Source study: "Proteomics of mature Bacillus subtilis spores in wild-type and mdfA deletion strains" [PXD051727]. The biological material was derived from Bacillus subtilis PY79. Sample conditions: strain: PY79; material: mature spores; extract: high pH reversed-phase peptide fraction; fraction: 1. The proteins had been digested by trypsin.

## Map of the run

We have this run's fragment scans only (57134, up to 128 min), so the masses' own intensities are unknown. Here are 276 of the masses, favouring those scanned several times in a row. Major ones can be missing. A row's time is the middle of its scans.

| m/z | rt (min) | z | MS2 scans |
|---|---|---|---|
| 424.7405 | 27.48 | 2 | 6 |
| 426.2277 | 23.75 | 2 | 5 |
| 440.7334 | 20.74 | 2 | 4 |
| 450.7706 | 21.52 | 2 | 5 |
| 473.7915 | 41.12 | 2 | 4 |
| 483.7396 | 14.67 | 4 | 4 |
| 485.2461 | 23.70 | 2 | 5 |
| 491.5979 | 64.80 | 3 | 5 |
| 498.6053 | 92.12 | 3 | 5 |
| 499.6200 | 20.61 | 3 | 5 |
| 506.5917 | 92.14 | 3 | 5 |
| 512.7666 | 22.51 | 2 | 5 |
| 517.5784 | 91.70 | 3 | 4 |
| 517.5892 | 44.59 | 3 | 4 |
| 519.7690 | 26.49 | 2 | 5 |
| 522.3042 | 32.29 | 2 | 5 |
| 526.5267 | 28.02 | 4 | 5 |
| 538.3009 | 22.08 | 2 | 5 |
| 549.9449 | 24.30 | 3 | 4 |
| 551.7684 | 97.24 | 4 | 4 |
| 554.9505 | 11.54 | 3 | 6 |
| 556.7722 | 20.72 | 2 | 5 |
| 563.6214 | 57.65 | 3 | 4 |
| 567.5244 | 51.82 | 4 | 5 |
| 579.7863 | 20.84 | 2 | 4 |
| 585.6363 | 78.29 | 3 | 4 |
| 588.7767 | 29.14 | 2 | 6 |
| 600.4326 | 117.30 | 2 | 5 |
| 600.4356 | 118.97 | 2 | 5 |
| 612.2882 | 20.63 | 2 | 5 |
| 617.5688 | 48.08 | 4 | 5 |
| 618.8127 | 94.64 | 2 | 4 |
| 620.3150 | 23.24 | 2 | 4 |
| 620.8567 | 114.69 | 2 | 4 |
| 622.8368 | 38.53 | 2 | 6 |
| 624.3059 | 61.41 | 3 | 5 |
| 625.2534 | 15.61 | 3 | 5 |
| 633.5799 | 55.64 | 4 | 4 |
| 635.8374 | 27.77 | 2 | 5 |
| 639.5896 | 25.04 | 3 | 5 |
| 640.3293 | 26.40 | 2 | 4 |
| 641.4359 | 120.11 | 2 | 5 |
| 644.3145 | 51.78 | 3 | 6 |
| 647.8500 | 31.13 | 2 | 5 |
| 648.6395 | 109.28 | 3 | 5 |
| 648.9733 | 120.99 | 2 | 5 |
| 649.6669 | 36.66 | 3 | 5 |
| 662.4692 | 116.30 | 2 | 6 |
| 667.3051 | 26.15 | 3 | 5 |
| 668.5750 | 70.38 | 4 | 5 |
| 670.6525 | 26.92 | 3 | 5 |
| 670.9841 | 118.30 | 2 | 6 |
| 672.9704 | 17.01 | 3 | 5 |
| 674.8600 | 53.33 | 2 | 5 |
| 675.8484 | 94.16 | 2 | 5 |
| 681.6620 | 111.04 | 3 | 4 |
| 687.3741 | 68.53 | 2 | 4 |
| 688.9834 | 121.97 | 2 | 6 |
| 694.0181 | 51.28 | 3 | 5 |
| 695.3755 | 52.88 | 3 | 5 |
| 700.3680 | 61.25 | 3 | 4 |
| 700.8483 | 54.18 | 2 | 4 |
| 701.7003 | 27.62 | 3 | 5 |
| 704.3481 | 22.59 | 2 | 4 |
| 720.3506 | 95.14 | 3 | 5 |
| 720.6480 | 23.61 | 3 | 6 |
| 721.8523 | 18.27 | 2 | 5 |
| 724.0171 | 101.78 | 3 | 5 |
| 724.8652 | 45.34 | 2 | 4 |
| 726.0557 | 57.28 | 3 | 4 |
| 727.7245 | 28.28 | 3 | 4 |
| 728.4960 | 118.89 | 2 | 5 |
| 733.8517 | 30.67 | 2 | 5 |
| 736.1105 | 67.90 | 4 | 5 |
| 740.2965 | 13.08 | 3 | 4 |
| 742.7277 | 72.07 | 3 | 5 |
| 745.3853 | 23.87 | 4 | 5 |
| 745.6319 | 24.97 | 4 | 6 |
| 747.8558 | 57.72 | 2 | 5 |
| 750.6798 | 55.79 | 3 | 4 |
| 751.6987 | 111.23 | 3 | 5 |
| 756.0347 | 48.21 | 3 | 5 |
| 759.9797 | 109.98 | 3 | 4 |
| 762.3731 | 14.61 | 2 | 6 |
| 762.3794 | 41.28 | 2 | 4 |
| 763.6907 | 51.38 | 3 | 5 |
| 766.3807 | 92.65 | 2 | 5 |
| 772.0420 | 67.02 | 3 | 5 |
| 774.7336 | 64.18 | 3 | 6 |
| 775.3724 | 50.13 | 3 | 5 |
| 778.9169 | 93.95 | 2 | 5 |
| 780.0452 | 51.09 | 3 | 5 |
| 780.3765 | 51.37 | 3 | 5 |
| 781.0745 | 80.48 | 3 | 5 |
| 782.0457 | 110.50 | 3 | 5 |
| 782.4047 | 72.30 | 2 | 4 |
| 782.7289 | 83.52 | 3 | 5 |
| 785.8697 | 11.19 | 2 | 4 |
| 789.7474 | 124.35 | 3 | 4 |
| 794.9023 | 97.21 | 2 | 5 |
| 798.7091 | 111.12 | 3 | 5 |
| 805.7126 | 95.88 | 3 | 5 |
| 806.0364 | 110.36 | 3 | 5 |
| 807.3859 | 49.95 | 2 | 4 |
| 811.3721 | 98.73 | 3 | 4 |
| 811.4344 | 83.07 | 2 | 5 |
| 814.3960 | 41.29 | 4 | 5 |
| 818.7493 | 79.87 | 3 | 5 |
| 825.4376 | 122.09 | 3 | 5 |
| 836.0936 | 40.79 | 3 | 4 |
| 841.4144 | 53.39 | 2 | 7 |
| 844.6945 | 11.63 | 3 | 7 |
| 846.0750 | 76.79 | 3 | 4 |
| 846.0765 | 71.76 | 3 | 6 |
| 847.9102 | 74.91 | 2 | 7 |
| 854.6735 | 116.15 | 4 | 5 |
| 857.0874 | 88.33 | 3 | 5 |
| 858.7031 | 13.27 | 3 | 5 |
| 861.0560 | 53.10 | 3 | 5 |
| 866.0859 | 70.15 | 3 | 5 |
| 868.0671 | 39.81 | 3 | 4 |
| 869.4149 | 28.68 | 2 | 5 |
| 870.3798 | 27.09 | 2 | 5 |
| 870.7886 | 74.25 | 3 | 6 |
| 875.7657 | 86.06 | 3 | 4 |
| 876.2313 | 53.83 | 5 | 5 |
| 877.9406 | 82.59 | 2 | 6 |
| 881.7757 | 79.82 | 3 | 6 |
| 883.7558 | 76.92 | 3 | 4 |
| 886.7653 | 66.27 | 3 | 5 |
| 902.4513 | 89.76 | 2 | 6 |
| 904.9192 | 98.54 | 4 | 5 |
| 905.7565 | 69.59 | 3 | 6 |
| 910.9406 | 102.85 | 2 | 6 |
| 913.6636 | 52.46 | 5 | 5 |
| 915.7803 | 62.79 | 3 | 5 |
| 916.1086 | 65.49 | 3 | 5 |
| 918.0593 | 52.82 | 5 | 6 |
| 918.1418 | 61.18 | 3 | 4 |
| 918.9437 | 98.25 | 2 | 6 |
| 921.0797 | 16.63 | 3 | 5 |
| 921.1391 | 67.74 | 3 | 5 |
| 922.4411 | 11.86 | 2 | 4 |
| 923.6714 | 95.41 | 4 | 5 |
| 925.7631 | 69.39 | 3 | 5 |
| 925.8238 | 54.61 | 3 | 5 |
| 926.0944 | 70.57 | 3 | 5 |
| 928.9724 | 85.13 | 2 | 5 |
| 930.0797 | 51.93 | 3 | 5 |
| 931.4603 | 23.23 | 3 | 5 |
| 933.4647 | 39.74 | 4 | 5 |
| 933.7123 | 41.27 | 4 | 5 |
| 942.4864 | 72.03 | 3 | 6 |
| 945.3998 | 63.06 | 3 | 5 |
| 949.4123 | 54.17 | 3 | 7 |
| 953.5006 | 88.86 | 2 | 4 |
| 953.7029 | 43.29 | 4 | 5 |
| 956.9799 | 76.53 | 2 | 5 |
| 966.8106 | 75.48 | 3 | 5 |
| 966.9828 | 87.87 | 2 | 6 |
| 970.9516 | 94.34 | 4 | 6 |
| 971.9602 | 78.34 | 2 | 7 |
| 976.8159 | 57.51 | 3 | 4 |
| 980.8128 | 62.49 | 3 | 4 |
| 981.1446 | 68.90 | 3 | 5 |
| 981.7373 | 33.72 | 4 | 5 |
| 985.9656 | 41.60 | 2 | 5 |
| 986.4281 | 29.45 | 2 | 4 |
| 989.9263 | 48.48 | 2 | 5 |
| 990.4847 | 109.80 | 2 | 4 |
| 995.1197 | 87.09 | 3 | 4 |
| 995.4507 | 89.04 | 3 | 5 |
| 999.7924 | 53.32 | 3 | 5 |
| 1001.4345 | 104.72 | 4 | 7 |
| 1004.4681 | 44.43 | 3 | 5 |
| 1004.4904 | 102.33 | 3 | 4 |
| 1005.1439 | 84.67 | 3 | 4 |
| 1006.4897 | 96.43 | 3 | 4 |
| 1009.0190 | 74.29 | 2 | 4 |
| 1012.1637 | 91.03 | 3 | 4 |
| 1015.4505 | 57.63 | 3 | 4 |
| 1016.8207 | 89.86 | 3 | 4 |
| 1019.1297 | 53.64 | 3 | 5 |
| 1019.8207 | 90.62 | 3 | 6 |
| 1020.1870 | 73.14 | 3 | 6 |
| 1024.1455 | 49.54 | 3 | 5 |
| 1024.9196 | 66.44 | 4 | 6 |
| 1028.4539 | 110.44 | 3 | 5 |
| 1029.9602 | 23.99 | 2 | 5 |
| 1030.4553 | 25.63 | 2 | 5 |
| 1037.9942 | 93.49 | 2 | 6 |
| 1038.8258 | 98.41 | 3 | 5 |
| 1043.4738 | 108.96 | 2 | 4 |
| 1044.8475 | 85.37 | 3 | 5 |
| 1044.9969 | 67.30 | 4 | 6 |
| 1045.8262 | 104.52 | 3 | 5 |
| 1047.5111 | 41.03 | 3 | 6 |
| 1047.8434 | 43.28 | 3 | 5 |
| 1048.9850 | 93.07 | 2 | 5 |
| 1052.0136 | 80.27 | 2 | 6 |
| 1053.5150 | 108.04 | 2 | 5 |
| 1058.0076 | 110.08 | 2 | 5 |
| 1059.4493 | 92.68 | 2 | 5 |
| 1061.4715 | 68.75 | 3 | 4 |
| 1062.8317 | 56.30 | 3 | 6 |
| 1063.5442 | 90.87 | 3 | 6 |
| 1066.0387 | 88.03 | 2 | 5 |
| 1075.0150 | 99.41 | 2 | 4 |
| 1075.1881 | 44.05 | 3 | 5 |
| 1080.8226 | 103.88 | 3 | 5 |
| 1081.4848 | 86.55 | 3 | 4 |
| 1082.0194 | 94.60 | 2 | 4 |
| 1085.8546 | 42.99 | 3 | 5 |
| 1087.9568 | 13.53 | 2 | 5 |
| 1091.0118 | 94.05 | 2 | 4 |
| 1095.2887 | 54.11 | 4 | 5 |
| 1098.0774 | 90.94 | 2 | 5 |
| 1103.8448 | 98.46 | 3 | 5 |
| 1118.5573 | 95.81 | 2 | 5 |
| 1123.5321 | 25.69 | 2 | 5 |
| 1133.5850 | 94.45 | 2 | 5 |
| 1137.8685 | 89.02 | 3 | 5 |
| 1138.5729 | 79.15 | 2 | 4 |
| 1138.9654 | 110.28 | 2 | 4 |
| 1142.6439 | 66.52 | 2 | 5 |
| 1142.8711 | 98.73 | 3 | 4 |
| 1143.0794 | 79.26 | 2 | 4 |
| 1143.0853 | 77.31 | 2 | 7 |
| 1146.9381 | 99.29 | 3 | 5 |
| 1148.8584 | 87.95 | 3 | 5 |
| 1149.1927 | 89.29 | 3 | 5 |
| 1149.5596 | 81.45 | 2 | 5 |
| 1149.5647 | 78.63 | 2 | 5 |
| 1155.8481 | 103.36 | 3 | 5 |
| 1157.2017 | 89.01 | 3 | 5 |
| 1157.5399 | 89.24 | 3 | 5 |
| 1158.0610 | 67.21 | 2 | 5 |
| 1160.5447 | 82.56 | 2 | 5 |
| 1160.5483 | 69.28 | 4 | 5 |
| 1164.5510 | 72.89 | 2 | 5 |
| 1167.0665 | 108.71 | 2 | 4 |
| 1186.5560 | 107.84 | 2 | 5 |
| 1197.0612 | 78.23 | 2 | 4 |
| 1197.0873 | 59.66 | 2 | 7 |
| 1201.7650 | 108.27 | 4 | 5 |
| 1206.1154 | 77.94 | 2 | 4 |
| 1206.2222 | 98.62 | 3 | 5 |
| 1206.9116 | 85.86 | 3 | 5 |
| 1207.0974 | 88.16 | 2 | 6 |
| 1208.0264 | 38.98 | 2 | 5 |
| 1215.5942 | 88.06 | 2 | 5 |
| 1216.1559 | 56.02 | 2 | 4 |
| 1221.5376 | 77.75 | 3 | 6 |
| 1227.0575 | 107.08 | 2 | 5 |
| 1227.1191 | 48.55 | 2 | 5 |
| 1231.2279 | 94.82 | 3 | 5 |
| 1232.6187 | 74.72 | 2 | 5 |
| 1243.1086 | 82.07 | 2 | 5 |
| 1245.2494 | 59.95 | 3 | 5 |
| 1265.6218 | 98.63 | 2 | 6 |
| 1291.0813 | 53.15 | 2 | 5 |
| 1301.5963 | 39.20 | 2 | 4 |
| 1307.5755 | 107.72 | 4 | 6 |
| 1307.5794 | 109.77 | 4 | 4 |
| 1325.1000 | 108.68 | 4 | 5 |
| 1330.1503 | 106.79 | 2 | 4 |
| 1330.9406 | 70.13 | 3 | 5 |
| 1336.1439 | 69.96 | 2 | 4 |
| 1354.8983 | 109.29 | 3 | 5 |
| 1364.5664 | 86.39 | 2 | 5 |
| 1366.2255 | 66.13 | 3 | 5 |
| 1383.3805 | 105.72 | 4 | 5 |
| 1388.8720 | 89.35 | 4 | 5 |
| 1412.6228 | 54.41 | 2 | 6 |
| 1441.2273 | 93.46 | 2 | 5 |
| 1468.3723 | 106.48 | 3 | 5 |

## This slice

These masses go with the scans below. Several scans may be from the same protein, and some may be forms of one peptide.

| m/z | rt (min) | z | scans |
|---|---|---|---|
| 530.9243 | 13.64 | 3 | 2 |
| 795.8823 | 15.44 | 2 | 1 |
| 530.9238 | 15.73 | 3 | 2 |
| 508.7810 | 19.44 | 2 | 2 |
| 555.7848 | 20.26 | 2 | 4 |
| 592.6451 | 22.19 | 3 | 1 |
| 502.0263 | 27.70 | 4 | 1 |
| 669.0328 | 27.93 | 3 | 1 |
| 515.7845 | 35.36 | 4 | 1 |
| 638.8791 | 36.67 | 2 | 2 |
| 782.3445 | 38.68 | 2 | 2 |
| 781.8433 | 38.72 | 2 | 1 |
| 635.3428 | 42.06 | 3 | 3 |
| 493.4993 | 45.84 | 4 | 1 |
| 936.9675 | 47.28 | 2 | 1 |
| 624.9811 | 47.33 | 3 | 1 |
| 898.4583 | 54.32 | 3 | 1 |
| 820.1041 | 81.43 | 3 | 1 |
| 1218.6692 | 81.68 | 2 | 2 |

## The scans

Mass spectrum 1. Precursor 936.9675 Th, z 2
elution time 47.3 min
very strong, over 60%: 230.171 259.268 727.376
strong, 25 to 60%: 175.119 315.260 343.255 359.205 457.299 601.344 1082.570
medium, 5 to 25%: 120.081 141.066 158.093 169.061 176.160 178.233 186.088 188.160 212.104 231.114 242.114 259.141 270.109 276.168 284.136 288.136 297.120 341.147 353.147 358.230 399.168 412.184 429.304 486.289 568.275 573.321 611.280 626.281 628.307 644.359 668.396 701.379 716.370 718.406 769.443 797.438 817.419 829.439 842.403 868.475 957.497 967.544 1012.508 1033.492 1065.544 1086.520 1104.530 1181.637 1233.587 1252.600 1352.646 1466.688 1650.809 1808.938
Fragment matches:
175.12: y1
276.17: y2
343.26: b1
457.30: b2
668.40: b4
797.44: b5
868.48: b6
967.54: b7
1082.57: b8
1181.64: b9
158.09: y1-17
259.14: y2-17
359.21: y3-64
628.31: y6-64
727.38: y7-64
842.40: y8-64
1012.51: y10-64
1352.65: y13-64
1466.69: y14-64
1065.54: b8-17
315.26: a1
429.30: a2
769.44: a5
270.11: PGD internal
341.15: PNE internal
412.18: PNEA internal
626.28: PNEAVD internal
230.17: tag ion
Assignment: (+229.16)-LNPNEAVDVPGDM(+15.99)TR
Certainty: 0.98
Lower-ranked matches: none close
Source protein: Bifunctional cytochrome P450/NADPH--P450 reductase 1 (cypD, O08394)

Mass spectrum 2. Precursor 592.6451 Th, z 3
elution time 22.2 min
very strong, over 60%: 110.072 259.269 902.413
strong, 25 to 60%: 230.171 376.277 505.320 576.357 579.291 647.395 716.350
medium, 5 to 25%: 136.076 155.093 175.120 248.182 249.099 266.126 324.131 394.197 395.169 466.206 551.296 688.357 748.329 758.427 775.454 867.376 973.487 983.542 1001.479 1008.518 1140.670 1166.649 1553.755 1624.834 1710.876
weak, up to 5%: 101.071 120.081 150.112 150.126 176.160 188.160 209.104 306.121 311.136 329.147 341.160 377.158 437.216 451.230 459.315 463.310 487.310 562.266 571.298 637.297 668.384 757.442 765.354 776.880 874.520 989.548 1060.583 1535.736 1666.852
Fragment matches:
376.28: y1
505.32: y2
576.36: y3
647.40: y4
775.45: y5
874.52: y6
989.55: y7
1060.58: y8
266.13: b2
395.17: b3
466.21: b4
579.29: b5
716.35: b6
394.20: b7^2
902.41: b8
1001.48: b9
487.31: y2-18
757.44: y5-18
758.43: y5-17
249.10: b2-17
377.16: b3-18
562.27: b5-17
551.30: a5
688.36: a6
973.49: a9
209.10: HA internal
311.14: QEA-18 internal
324.13: HAD internal
329.15: QEA internal
437.22: IHAD internal
451.23: EAIH internal
101.07: immonium Q
110.07: immonium H
230.17: tag ion
Assignment: HQEAIHADVQAAEK(+229.16)
Certainty: 0.99
Lower-ranked matches: none close
Source protein: Bifunctional cytochrome P450/NADPH--P450 reductase 1 (cypD, O08394)

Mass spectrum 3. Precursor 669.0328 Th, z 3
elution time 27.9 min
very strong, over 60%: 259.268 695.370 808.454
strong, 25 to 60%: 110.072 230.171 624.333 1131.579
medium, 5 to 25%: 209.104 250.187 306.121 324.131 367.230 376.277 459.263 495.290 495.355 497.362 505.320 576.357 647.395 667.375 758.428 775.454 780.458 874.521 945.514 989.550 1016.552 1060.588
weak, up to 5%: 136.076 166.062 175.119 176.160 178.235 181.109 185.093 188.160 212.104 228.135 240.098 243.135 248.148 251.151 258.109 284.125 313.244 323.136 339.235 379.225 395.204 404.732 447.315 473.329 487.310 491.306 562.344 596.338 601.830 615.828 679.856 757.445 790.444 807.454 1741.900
Compared with scan 2, the neutral mass is about 229.16 Da heavier. The peaks in common include scan 2's y1, y2, y3, y4, y5, y6, y7 and y8. Shifted by that mass: scan 2's b2 to 495.29, b3 to 624.33, b4 to 695.37, b5 to 808.45, b6 to 945.51.
Fragment matches:
376.28: y1
505.32: y2
576.36: y3
647.40: y4
775.45: y5
874.52: y6
989.55: y7
1060.59: y8
367.23: b1
495.29: b2
248.15: b2^2
624.33: b3
695.37: b4
808.45: b5
404.73: b5^2
945.51: b6
1016.55: b7
1131.58: b8
615.83: b9^2
679.86: b10^2
487.31: y2-18
757.45: y5-18
758.43: y5-17
379.23: y5-18^2
790.44: b5-18
339.24: a1
596.34: a3
667.38: a4
780.46: a5
181.11: HA-28 internal
209.10: HA internal
228.14: VQ internal
240.10: QE-18 internal
251.15: IH internal
258.11: QE internal
324.13: HAD internal
110.07: immonium H
230.17: tag ion
Assignment: (+229.16)-HQEAIHADVQAAEK(+229.16)
Certainty: 0.99
Lower-ranked matches: none close
Source protein: Bifunctional cytochrome P450/NADPH--P450 reductase 1 (cypD, O08394)

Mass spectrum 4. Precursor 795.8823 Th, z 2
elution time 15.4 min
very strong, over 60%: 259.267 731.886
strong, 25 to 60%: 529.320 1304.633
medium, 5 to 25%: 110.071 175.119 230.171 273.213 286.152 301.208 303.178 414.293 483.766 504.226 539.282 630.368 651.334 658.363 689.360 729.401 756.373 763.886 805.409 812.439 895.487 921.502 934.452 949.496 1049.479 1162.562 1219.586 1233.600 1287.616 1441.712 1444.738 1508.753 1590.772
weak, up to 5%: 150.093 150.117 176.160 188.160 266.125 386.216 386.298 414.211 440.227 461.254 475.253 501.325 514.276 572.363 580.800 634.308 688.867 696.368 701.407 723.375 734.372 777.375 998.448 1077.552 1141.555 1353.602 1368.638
Fragment matches:
175.12: y1
303.18: y2
301.21: b1
414.29: b2
529.32: b3
658.36: b4
729.40: b5
1141.56: b8
286.15: y2-17
386.22: y3-64
514.28: y4-64
651.33: y5-64
998.45: y8-64
812.44: b6-64
949.50: b7-64
1077.55: b8-64
273.21: a1
386.30: a2
501.33: a3
630.37: a4
701.41: a5
763.89: precursor-64^2
1590.77: precursor
110.07: immonium H
230.17: tag ion
Assignment: (+229.16)-ALDEAM(+15.99)HQM(+15.99)QR
Certainty: 0.99
Lower-ranked matches: none close
Source protein: Bifunctional cytochrome P450/NADPH--P450 reductase 1 (cypD, O08394)

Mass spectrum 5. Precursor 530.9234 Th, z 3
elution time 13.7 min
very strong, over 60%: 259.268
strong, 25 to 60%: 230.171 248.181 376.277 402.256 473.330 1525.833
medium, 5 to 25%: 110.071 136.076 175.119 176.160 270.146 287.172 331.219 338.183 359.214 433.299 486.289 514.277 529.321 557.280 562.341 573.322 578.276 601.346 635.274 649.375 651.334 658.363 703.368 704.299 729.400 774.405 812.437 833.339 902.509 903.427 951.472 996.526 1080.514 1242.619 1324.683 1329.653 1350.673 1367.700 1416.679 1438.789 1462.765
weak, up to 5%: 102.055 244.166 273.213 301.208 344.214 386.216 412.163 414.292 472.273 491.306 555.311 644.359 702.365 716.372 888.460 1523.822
Same neutral mass as scan 4, at another charge, but 2 min earlier. The peaks in common include that scan's b1, b2, b3, b4, b5 and y1.
Fragment matches:
175.12: y1
578.28: y4
301.21: b1
414.29: b2
529.32: b3
658.36: b4
729.40: b5
386.22: y3-64
514.28: y4-64
651.33: y5-64
812.44: b6-64
273.21: a1
102.06: immonium E
110.07: immonium H
230.17: tag ion
Assignment: (+229.16)-ALDEAM(+15.99)HQM(+15.99)QR
Certainty: 0.90
Lower-ranked matches: none close
Source protein: Bifunctional cytochrome P450/NADPH--P450 reductase 1 (cypD, O08394)

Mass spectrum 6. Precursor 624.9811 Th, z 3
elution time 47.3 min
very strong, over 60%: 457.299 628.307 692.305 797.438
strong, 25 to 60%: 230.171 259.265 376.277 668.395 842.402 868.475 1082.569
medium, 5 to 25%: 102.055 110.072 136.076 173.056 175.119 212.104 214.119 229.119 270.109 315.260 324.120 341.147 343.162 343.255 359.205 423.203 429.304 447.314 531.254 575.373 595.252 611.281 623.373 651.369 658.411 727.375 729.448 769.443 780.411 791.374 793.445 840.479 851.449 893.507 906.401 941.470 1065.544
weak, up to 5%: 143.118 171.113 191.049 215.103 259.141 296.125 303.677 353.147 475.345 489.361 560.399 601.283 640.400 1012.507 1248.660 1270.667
Same neutral mass as scan 1, in a different charge state and at about the same time. The peaks in common include that scan's b1, b2, b4, b5, b6, b8 and y1.
Fragment matches:
175.12: y1
423.20: y3
212.10: y3^2
595.25: y5
692.31: y6
791.37: y7
906.40: y8
343.26: b1
457.30: b2
668.40: b4
797.44: b5
868.48: b6
1082.57: b8
259.14: y2-17
359.21: y3-64
531.25: y5-64
628.31: y6-64
727.38: y7-64
842.40: y8-64
941.47: y9-64
1012.51: y10-64
651.37: b4-17
780.41: b5-17
851.45: b6-17
1065.54: b8-17
315.26: a1
429.30: a2
640.40: a4
769.44: a5
840.48: a6
143.12: AV-28 internal
171.11: AV internal
173.06: GD internal
215.10: VD internal
270.11: PGD internal
341.15: PNE internal
102.06: immonium E
230.17: tag ion
Assignment: (+229.16)-LNPNEAVDVPGDM(+15.99)TR
Certainty: 0.99
Lower-ranked matches: none close
Source protein: Bifunctional cytochrome P450/NADPH--P450 reductase 1 (cypD, O08394)

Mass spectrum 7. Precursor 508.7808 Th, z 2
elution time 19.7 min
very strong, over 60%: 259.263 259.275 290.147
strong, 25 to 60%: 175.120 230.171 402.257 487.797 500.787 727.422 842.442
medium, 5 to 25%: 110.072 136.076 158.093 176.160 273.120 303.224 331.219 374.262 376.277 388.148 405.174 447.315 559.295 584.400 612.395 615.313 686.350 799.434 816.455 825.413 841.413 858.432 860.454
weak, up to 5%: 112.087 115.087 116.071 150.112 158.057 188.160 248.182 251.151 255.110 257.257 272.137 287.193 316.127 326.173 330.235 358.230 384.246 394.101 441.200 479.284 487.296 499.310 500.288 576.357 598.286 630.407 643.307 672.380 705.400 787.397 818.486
Fragment matches:
175.12: y1
290.15: y2
405.17: y3
615.31: y5
686.35: y6
331.22: b1
402.26: b2
499.31: b3
612.40: b4
727.42: b5
842.44: b6
158.09: y1-17
272.14: y2-18
273.12: y2-17
388.15: y3-17
598.29: y5-17
384.25: b2-18
303.22: a1
374.26: a2
584.40: a4
326.17: PLN(+0.98) internal
441.20: PLN(+0.98)D internal
112.09: immonium R-17
230.17: tag ion
Assignment: (+229.16)-TAPLN(+0.98)DR
Certainty: 0.99
Lower-ranked matches: none close
Source protein: Bifunctional cytochrome P450/NADPH--P450 reductase 1 (cypD, O08394)

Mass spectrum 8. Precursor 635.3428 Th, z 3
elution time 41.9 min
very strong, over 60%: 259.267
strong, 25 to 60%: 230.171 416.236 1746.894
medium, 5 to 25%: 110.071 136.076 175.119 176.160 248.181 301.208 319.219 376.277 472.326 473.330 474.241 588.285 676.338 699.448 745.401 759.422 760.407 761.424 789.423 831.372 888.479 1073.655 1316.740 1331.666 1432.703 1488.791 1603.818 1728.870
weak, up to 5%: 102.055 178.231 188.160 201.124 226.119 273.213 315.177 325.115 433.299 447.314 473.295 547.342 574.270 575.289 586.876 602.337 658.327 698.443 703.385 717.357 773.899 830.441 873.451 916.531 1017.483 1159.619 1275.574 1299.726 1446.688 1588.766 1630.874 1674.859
Fragment matches:
175.12: y1
472.33: y4
1073.66: y7
1316.74: y9
1488.79: y11
1603.82: y12
301.21: b1
416.24: b2
588.29: b4
831.37: b6
1432.70: b9
1299.73: y9-17
273.21: a1
602.34: DEK(+229.16) internal
102.06: immonium E
230.17: tag ion
Assignment: (+229.16)-AN(+0.98)GDQDEK(+229.16)DLLAR
Certainty: 0.99
Lower-ranked matches: none close
Source protein: Bifunctional cytochrome P450/NADPH--P450 reductase 1 (cypD, O08394)

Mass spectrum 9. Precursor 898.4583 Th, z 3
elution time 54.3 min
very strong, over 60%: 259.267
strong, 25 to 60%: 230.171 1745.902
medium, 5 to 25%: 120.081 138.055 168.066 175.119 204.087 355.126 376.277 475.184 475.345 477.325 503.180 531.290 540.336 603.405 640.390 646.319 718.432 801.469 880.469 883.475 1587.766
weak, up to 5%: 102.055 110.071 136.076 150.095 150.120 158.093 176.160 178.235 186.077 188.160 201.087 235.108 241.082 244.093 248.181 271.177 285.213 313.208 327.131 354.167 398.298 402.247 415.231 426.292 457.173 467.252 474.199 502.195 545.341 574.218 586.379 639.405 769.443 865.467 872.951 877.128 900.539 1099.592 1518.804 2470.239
Fragment matches:
175.12: y1
402.25: y3
531.29: y4
646.32: y5
1518.80: y11
872.95: y13^2
158.09: y1-17
271.18: y2-17
426.29: b2-64
540.34: b3-64
639.41: b4-64
883.48: b6-64
102.06: immonium E
230.17: tag ion
Assignment: (+229.16)-M(+15.99)LNVEDPETGEK(+229.16)LDDENIR selected as M+2
Certainty: 0.90
Lower-ranked matches: none close
Source protein: Bifunctional cytochrome P450/NADPH--P450 reductase 1 (cypD, O08394)

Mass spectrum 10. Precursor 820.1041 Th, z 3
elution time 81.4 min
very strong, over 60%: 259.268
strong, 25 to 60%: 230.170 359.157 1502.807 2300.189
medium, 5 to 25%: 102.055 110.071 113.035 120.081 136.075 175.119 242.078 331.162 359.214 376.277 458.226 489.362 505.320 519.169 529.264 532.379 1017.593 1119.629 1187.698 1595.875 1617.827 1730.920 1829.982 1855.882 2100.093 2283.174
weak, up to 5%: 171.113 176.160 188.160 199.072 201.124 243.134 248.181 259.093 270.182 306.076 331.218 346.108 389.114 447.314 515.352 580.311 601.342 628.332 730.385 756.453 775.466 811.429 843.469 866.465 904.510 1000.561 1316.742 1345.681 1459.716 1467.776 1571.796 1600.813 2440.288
Fragment matches:
376.28: y1
489.36: y2
359.21: b1
601.34: b3
730.39: b4
843.47: b5
331.22: a1
102.06: immonium E
136.08: immonium Y
230.17: tag ion
Assignment: (+229.16)-ELEELSAEGVYQEQILK(+229.16) with a sodium ion in place of a proton (+21.982 Da); the site is not settled
Certainty: 0.40
Lower-ranked matches: none close
Source protein: Bifunctional cytochrome P450/NADPH--P450 reductase 1 (cypD, O08394), if the peptide is right

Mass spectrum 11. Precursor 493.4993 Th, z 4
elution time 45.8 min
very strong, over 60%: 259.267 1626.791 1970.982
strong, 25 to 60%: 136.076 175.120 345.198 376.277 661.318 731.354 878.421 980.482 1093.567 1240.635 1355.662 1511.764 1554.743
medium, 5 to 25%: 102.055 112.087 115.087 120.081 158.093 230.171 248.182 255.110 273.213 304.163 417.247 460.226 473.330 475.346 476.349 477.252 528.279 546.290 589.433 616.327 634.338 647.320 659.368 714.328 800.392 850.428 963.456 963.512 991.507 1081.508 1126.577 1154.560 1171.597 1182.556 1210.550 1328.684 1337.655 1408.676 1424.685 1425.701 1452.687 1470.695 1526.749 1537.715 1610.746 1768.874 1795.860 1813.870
Fragment matches:
175.12: y1
304.16: y2
417.25: y3
546.29: y4
661.32: y5
980.48: y7
1093.57: y8
1240.64: y9
1355.66: y10
1511.76: y11
1626.79: y12
345.20: b1
460.23: b2
616.33: b3
731.35: b4
878.42: b5
991.51: b6
1425.70: b9
1554.74: b10
158.09: y1-17
528.28: y4-18
800.39: y6-17
963.46: y7-17
1337.66: y10-18
714.33: b4-17
1408.68: b9-17
1537.72: b10-17
850.43: a5
963.51: a6
1526.75: a10
1970.98: precursor
102.06: immonium E
112.09: immonium R-17
120.08: immonium F
136.08: immonium Y
230.17: tag ion
Assignment: (+229.16)-N(+0.98)DRDFIYRDELER
Certainty: 0.99
Lower-ranked matches: none close
Source protein: Bifunctional cytochrome P450/NADPH--P450 reductase 1 (cypD, O08394)

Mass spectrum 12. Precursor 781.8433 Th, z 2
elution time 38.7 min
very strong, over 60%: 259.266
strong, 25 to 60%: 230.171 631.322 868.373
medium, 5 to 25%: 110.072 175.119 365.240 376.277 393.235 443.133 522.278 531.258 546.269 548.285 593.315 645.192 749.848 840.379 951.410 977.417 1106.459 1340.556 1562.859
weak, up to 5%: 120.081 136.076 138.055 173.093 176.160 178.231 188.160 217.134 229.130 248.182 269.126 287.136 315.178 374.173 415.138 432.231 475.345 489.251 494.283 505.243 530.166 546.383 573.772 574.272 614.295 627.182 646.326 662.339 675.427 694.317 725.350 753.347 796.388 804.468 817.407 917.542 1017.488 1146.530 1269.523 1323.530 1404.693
Fragment matches:
175.12: y1
548.29: y4
393.24: b1
522.28: b2
593.32: b3
753.35: b4
868.37: b5
287.14: y2-17
531.26: y4-17
631.32: y5-64
977.42: y8-64
1106.46: y9-64
951.41: b6-64
365.24: a1
494.28: a2
725.35: a4
840.38: a5
749.85: precursor-64^2
374.17: PFE internal
120.08: immonium F
136.08: immonium Y
230.17: tag ion
Assignment: (+229.16)-YEAC(+57.02)DM(+15.99)PFER
Certainty: 0.99
Lower-ranked matches: none close
Source protein: Bifunctional cytochrome P450/NADPH--P450 reductase 1 (cypD, O08394)

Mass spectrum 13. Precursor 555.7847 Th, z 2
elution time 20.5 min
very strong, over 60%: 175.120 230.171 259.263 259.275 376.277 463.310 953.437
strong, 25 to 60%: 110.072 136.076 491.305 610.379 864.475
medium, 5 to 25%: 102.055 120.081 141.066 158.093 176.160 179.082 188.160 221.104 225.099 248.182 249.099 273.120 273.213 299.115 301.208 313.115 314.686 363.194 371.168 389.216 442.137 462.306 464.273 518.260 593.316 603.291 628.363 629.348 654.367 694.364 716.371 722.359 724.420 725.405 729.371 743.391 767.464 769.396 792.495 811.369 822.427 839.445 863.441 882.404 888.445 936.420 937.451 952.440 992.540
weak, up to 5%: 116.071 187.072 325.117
Fragment matches:
175.12: y1
389.22: y3
518.26: y4
301.21: b1
464.27: b2
593.32: b3
722.36: b4
158.09: y1-17
273.12: y2-17
273.21: a1
694.36: a4
102.06: immonium E
136.08: immonium Y
230.17: tag ion
Assignment: (+229.16)-AYEEVDR
Certainty: 0.99
Lower-ranked matches: none close
Source protein: Bifunctional cytochrome P450/NADPH--P450 reductase 1 (cypD, O08394)

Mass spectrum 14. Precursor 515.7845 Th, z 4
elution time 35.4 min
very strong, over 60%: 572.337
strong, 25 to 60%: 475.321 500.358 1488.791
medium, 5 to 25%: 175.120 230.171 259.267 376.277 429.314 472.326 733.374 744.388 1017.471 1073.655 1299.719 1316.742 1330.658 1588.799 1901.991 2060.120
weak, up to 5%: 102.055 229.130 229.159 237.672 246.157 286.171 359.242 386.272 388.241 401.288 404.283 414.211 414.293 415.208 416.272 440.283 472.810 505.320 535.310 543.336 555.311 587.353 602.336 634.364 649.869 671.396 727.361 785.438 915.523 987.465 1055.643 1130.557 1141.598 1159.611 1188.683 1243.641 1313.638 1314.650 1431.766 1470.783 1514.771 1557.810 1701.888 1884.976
Relative to scan 8, this peptide measures about 156.10 Da heavier. The peaks in common include that scan's y1, y4, y7, y9 and y11. Shifted by that mass: scan 8's b2 to 572.34 (b3 here), b4 to 744.39 (b5 here), b6 to 987.47 (b7 here), b9 to 1588.80 (b10 here).
Fragment matches:
175.12: y1
246.16: y2
359.24: y3
472.33: y4
587.35: y5
472.81: y6^2
1073.66: y7
1188.68: y8
1316.74: y9
1431.77: y10
1488.79: y11
386.27: b1
229.16: b2^2
572.34: b3
744.39: b5
987.47: b7
1588.80: b10
1701.89: b11
229.13: y2-17
1055.64: y7-18
1299.72: y9-17
649.87: y9-18^2
1470.78: y11-18
440.28: b2-17
555.31: b3-17
727.36: b5-17
429.31: a2
2060.12: precursor
602.34: DEK(+229.16) internal
102.06: immonium E
230.17: tag ion
Assignment: (+229.16)-RAN(+0.98)GDQDEK(+229.16)DLLAR
Certainty: 0.99
Lower-ranked matches: none close
Source protein: Bifunctional cytochrome P450/NADPH--P450 reductase 1 (cypD, O08394)

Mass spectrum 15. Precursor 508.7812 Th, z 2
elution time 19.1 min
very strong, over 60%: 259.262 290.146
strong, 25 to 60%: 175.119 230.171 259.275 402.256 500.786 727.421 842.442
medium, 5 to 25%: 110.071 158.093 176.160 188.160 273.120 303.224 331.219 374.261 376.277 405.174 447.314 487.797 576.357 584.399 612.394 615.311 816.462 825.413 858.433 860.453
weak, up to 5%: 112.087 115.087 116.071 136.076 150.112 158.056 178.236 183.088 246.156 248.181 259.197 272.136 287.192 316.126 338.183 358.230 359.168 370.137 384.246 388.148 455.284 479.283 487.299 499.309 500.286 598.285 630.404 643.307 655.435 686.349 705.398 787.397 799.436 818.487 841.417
Same precursor as scan 7. Shared peaks include that scan's b4, b5, b6, y1, y2, y3, y5 and y6.
Fragment matches:
175.12: y1
290.15: y2
405.17: y3
615.31: y5
686.35: y6
331.22: b1
402.26: b2
499.31: b3
612.39: b4
727.42: b5
842.44: b6
158.09: y1-17
272.14: y2-18
273.12: y2-17
388.15: y3-17
598.29: y5-17
384.25: b2-18
825.41: b6-17
303.22: a1
374.26: a2
584.40: a4
112.09: immonium R-17
230.17: tag ion
Assignment: (+229.16)-TAPLN(+0.98)DR
Certainty: 0.99
Lower-ranked matches: none close
Source protein: Bifunctional cytochrome P450/NADPH--P450 reductase 1 (cypD, O08394)

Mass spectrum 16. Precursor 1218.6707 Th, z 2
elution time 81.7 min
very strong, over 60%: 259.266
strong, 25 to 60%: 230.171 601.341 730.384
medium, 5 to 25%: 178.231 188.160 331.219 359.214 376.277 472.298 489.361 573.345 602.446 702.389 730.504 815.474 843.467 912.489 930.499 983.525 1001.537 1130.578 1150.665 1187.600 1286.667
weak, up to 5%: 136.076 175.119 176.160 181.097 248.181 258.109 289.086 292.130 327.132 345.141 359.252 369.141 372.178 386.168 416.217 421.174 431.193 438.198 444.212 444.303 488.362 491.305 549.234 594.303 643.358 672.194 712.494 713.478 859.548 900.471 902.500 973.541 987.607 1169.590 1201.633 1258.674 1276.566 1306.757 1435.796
Fragment matches:
376.28: y1
489.36: y2
602.45: y3
730.50: y4
859.55: y5
987.61: y6
1150.67: y7
1306.76: y9
1435.80: y10
359.21: b1
472.30: b2
601.34: b3
730.38: b4
843.47: b5
930.50: b6
1001.54: b7
1130.58: b8
1187.60: b9
1286.67: b10
359.25: y1-17
712.49: y4-18
713.48: y4-17
912.49: b6-18
983.53: b7-18
1169.59: b9-18
331.22: a1
444.30: a2
573.35: a3
702.39: a4
815.47: a5
902.50: a6
973.54: a7
1258.67: a10
258.11: QE internal
292.13: YQ internal
345.14: SAEG internal
372.18: LEE internal
386.17: QEQ internal
421.17: YQE internal
549.23: YQEQ internal
136.08: immonium Y
230.17: tag ion
Assignment: (+229.16)-ELEELSAEGVYQEQILK(+229.16)
Certainty: 0.99
Lower-ranked matches: none close
Source protein: Bifunctional cytochrome P450/NADPH--P450 reductase 1 (cypD, O08394)

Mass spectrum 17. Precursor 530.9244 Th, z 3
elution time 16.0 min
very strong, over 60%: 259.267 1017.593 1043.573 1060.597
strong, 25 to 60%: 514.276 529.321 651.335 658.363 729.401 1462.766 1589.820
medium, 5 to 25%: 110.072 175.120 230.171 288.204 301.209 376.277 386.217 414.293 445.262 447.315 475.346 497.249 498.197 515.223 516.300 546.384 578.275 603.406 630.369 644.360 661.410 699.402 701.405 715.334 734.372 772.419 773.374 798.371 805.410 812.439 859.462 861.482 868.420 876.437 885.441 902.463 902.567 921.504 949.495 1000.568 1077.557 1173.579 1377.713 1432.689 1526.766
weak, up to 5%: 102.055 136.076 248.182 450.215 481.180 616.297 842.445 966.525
Same neutral mass as scan 4, in a different charge state. Recurring here: that scan's b1, b2, b3, b4, b5 and y1.
Fragment matches:
175.12: y1
450.22: y3
578.28: y4
715.33: y5
301.21: b1
414.29: b2
529.32: b3
658.36: b4
729.40: b5
876.44: b6
386.22: y3-64
514.28: y4-64
651.34: y5-64
798.37: y6-64
812.44: b6-64
949.50: b7-64
1077.56: b8-64
630.37: a4
701.41: a5
102.06: immonium E
110.07: immonium H
230.17: tag ion
Assignment: (+229.16)-ALDEAM(+15.99)HQM(+15.99)QR
Certainty: 0.99
Lower-ranked matches: none close
Source protein: Bifunctional cytochrome P450/NADPH--P450 reductase 1 (cypD, O08394)

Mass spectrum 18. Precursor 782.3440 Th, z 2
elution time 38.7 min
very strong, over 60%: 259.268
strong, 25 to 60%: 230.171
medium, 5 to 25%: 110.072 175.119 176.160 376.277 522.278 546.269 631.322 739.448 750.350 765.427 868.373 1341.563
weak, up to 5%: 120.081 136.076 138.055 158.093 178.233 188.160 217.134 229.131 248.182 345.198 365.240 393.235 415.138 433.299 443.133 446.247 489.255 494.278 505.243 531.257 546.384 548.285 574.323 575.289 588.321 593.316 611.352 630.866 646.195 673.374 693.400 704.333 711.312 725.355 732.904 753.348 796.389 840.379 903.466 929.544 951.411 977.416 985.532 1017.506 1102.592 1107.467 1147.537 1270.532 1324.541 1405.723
Fragment matches:
175.12: y1
548.29: y4
393.24: b1
522.28: b2
593.32: b3
753.35: b4
868.37: b5
158.09: y1-17
531.26: y4-17
631.32: y5-64
977.42: y8-64
951.41: b6-64
365.24: a1
725.36: a4
840.38: a5
120.08: immonium F
136.08: immonium Y
230.17: tag ion
Assignment: (+229.16)-YEAC(+57.02)DM(+15.99)PFER selected as M+1
Certainty: 0.99
Lower-ranked matches: none close
Source protein: Bifunctional cytochrome P450/NADPH--P450 reductase 1 (cypD, O08394)

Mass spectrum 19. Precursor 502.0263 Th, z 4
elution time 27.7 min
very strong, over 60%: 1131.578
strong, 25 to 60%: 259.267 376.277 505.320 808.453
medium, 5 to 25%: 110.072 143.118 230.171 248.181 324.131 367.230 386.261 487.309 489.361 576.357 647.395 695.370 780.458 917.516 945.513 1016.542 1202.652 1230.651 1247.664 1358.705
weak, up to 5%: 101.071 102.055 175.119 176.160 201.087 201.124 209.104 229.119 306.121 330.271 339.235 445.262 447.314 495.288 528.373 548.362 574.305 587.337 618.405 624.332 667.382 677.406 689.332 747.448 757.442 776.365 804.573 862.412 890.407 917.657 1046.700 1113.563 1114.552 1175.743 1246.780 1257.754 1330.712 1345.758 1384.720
Same neutral mass as scan 3, at another charge and at about the same time. Shared peaks include that scan's b5, b6, b7, b8, y1, y2, y3 and y4.
Fragment matches:
376.28: y1
505.32: y2
576.36: y3
647.40: y4
367.23: b1
495.29: b2
624.33: b3
695.37: b4
808.45: b5
945.51: b6
1016.54: b7
1131.58: b8
1230.65: b9
1358.71: b10
487.31: y2-18
757.44: y5-18
1113.56: b8-18
1114.55: b8-17
339.24: a1
780.46: a5
917.52: a6
1202.65: a9
1330.71: a10
201.09: EA internal
209.10: HA internal
324.13: HAD internal
101.07: immonium Q
102.06: immonium E
110.07: immonium H
230.17: tag ion
Assignment: (+229.16)-HQEAIHADVQAAEK(+229.16)
Certainty: 0.99
Lower-ranked matches: none close
Source protein: Bifunctional cytochrome P450/NADPH--P450 reductase 1 (cypD, O08394)

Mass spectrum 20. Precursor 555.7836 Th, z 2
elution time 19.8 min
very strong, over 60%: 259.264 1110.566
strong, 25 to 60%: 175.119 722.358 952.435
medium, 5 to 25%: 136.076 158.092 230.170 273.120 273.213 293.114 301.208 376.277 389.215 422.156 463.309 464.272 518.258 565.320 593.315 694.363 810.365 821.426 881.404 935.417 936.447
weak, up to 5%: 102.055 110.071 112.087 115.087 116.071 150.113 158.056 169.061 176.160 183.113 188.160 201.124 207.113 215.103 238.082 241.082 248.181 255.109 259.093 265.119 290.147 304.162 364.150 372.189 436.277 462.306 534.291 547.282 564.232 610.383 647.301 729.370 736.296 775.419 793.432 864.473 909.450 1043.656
The same precursor as scan 13. Shared peaks include that scan's b1, b2, b3, b4, y1, y3 and y4.
Fragment matches:
175.12: y1
290.15: y2
389.22: y3
518.26: y4
647.30: y5
810.37: y6
301.21: b1
464.27: b2
593.32: b3
722.36: b4
821.43: b5
936.45: b6
158.09: y1-17
273.12: y2-17
372.19: y3-17
273.21: a1
436.28: a2
565.32: a3
694.36: a4
793.43: a5
1110.57: precursor
422.16: YEE internal
102.06: immonium E
112.09: immonium R-17
136.08: immonium Y
230.17: tag ion
Assignment: (+229.16)-AYEEVDR
Certainty: 0.99
Lower-ranked matches: none close
Source protein: Bifunctional cytochrome P450/NADPH--P450 reductase 1 (cypD, O08394)

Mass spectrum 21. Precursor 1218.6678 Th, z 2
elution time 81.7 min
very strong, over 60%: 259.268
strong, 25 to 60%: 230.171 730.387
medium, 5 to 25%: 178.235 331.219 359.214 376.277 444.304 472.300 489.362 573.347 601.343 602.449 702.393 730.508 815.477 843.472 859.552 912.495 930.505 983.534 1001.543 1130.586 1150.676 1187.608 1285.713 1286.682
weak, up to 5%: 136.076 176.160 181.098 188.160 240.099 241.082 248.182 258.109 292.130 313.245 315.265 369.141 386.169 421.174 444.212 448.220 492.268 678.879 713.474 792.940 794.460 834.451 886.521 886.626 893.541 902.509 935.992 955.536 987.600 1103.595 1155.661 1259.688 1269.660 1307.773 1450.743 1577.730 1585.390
Same precursor as scan 16 and at about the same time. Shared peaks include scan 16's b9, b10, y1, y2, y3, y4, y5 and y7.
Fragment matches:
376.28: y1
489.36: y2
602.45: y3
730.51: y4
859.55: y5
1150.68: y7
359.21: b1
472.30: b2
601.34: b3
730.39: b4
843.47: b5
930.51: b6
1001.54: b7
1130.59: b8
1187.61: b9
1286.68: b10
713.47: y4-17
912.50: b6-18
983.53: b7-18
331.22: a1
444.30: a2
573.35: a3
702.39: a4
815.48: a5
902.51: a6
240.10: QE-18 internal
258.11: QE internal
292.13: YQ internal
386.17: QEQ internal
421.17: YQE internal
448.22: GVYQ internal
136.08: immonium Y
230.17: tag ion
Assignment: (+229.16)-ELEELSAEGVYQEQILK(+229.16)
Certainty: 0.99
Lower-ranked matches: none close
Source protein: Bifunctional cytochrome P450/NADPH--P450 reductase 1 (cypD, O08394)

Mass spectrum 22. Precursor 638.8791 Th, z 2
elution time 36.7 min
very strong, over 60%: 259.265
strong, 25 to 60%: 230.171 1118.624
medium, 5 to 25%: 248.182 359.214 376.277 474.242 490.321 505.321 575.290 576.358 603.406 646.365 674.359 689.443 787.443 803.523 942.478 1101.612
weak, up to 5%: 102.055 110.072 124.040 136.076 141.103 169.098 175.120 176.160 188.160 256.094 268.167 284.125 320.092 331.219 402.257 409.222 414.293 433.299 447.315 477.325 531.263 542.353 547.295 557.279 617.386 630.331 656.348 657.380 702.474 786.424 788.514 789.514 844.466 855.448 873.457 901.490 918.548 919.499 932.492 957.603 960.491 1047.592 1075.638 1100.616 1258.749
Fragment matches:
376.28: y1
433.30: y2
490.32: y3
603.41: y4
702.47: y5
803.52: y6
918.55: y7
359.21: b1
474.24: b2
575.29: b3
674.36: b4
787.44: b5
844.47: b6
901.49: b7
557.28: b3-18
656.35: b4-18
331.22: a1
547.30: a3
646.37: a4
102.06: immonium E
230.17: tag ion
Assignment: (+229.16)-EDTVIGGK(+229.16)
Certainty: 0.99
Lower-ranked matches: none close
Source protein: Bifunctional cytochrome P450/NADPH--P450 reductase 1 (cypD, O08394)
Further peaks fit a co-eluting peptide: (+229.16)-ALQDESSVAGA (2+, m/z 638.83): b2 414.29, b3 542.35, b4 657.38, b5 786.42, b6 873.46, b7 960.49

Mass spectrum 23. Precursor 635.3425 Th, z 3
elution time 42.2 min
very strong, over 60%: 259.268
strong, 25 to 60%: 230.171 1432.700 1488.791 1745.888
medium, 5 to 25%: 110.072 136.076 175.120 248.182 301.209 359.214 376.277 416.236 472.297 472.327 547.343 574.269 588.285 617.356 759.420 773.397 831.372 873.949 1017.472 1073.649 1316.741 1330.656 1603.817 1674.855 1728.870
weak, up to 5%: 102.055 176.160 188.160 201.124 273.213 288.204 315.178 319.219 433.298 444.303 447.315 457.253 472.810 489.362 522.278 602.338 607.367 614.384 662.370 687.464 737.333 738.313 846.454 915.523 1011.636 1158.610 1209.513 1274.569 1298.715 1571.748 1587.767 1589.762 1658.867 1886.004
The same precursor as scan 8 and at about the same time. Shared peaks include that scan's b6, b9, y1, y4, y7, y9, y11 and y12.
Fragment matches:
175.12: y1
472.33: y4
472.81: y6^2
1073.65: y7
1316.74: y9
1488.79: y11
1603.82: y12
301.21: b1
416.24: b2
588.29: b4
831.37: b6
1432.70: b9
773.40: b10^2
1658.87: b11
273.21: a1
602.34: DEK(+229.16) internal
102.06: immonium E
230.17: tag ion
Assignment: (+229.16)-AN(+0.98)GDQDEK(+229.16)DLLAR
Certainty: 0.99
Lower-ranked matches: none close
Source protein: Bifunctional cytochrome P450/NADPH--P450 reductase 1 (cypD, O08394)

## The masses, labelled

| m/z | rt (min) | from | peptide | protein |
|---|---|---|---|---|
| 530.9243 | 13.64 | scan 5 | (+229.16)-ALDEAM(+15.99)HQM(+15.99)QR | cypD |
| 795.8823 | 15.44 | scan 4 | (+229.16)-ALDEAM(+15.99)HQM(+15.99)QR | cypD |
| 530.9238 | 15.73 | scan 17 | (+229.16)-ALDEAM(+15.99)HQM(+15.99)QR | cypD |
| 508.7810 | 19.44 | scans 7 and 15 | (+229.16)-TAPLN(+0.98)DR | cypD |
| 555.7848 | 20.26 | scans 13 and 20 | (+229.16)-AYEEVDR | cypD |
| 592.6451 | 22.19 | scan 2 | HQEAIHADVQAAEK(+229.16) | cypD |
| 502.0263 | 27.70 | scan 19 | (+229.16)-HQEAIHADVQAAEK(+229.16) | cypD |
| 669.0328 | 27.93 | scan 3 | (+229.16)-HQEAIHADVQAAEK(+229.16) | cypD |
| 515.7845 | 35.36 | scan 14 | (+229.16)-RAN(+0.98)GDQDEK(+229.16)DLLAR | cypD |
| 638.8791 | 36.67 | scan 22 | (+229.16)-EDTVIGGK(+229.16) | cypD |
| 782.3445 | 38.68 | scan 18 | (+229.16)-YEAC(+57.02)DM(+15.99)PFER selected as M+1 | cypD |
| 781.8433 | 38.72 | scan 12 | (+229.16)-YEAC(+57.02)DM(+15.99)PFER | cypD |
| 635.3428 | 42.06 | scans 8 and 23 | (+229.16)-AN(+0.98)GDQDEK(+229.16)DLLAR | cypD |
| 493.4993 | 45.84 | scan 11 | (+229.16)-N(+0.98)DRDFIYRDELER | cypD |
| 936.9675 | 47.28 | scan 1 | (+229.16)-LNPNEAVDVPGDM(+15.99)TR | cypD |
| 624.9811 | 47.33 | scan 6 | (+229.16)-LNPNEAVDVPGDM(+15.99)TR | cypD |
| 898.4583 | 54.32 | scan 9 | (+229.16)-M(+15.99)LNVEDPETGEK(+229.16)LDDENIR selected as M+2 | cypD |
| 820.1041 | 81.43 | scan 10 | (+229.16)-ELEELSAEGVYQEQILK(+229.16) with a sodium ion in place of a proton (+21.982 Da) (unlocalised) (only a guess) | cypD, if the peptide is right |
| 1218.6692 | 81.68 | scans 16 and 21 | (+229.16)-ELEELSAEGVYQEQILK(+229.16) | cypD |

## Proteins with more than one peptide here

- Scans 1, 2, 3, 4, 5, 6, 7, 8, 9, 11, 12, 13, 14, 15, 16, 17, 18, 19, 20, 21, 22 and 23: 12 peptides of Bifunctional cytochrome P450/NADPH--P450 reductase 1 (cypD, O08394). These scans cover residues 135-149, 182-192, 226-258, 293-299, 340-347, 455-468, 524-530, 792-808, 820-829 and 951-963 of its 1061 residues. Scan 10 may belong here too.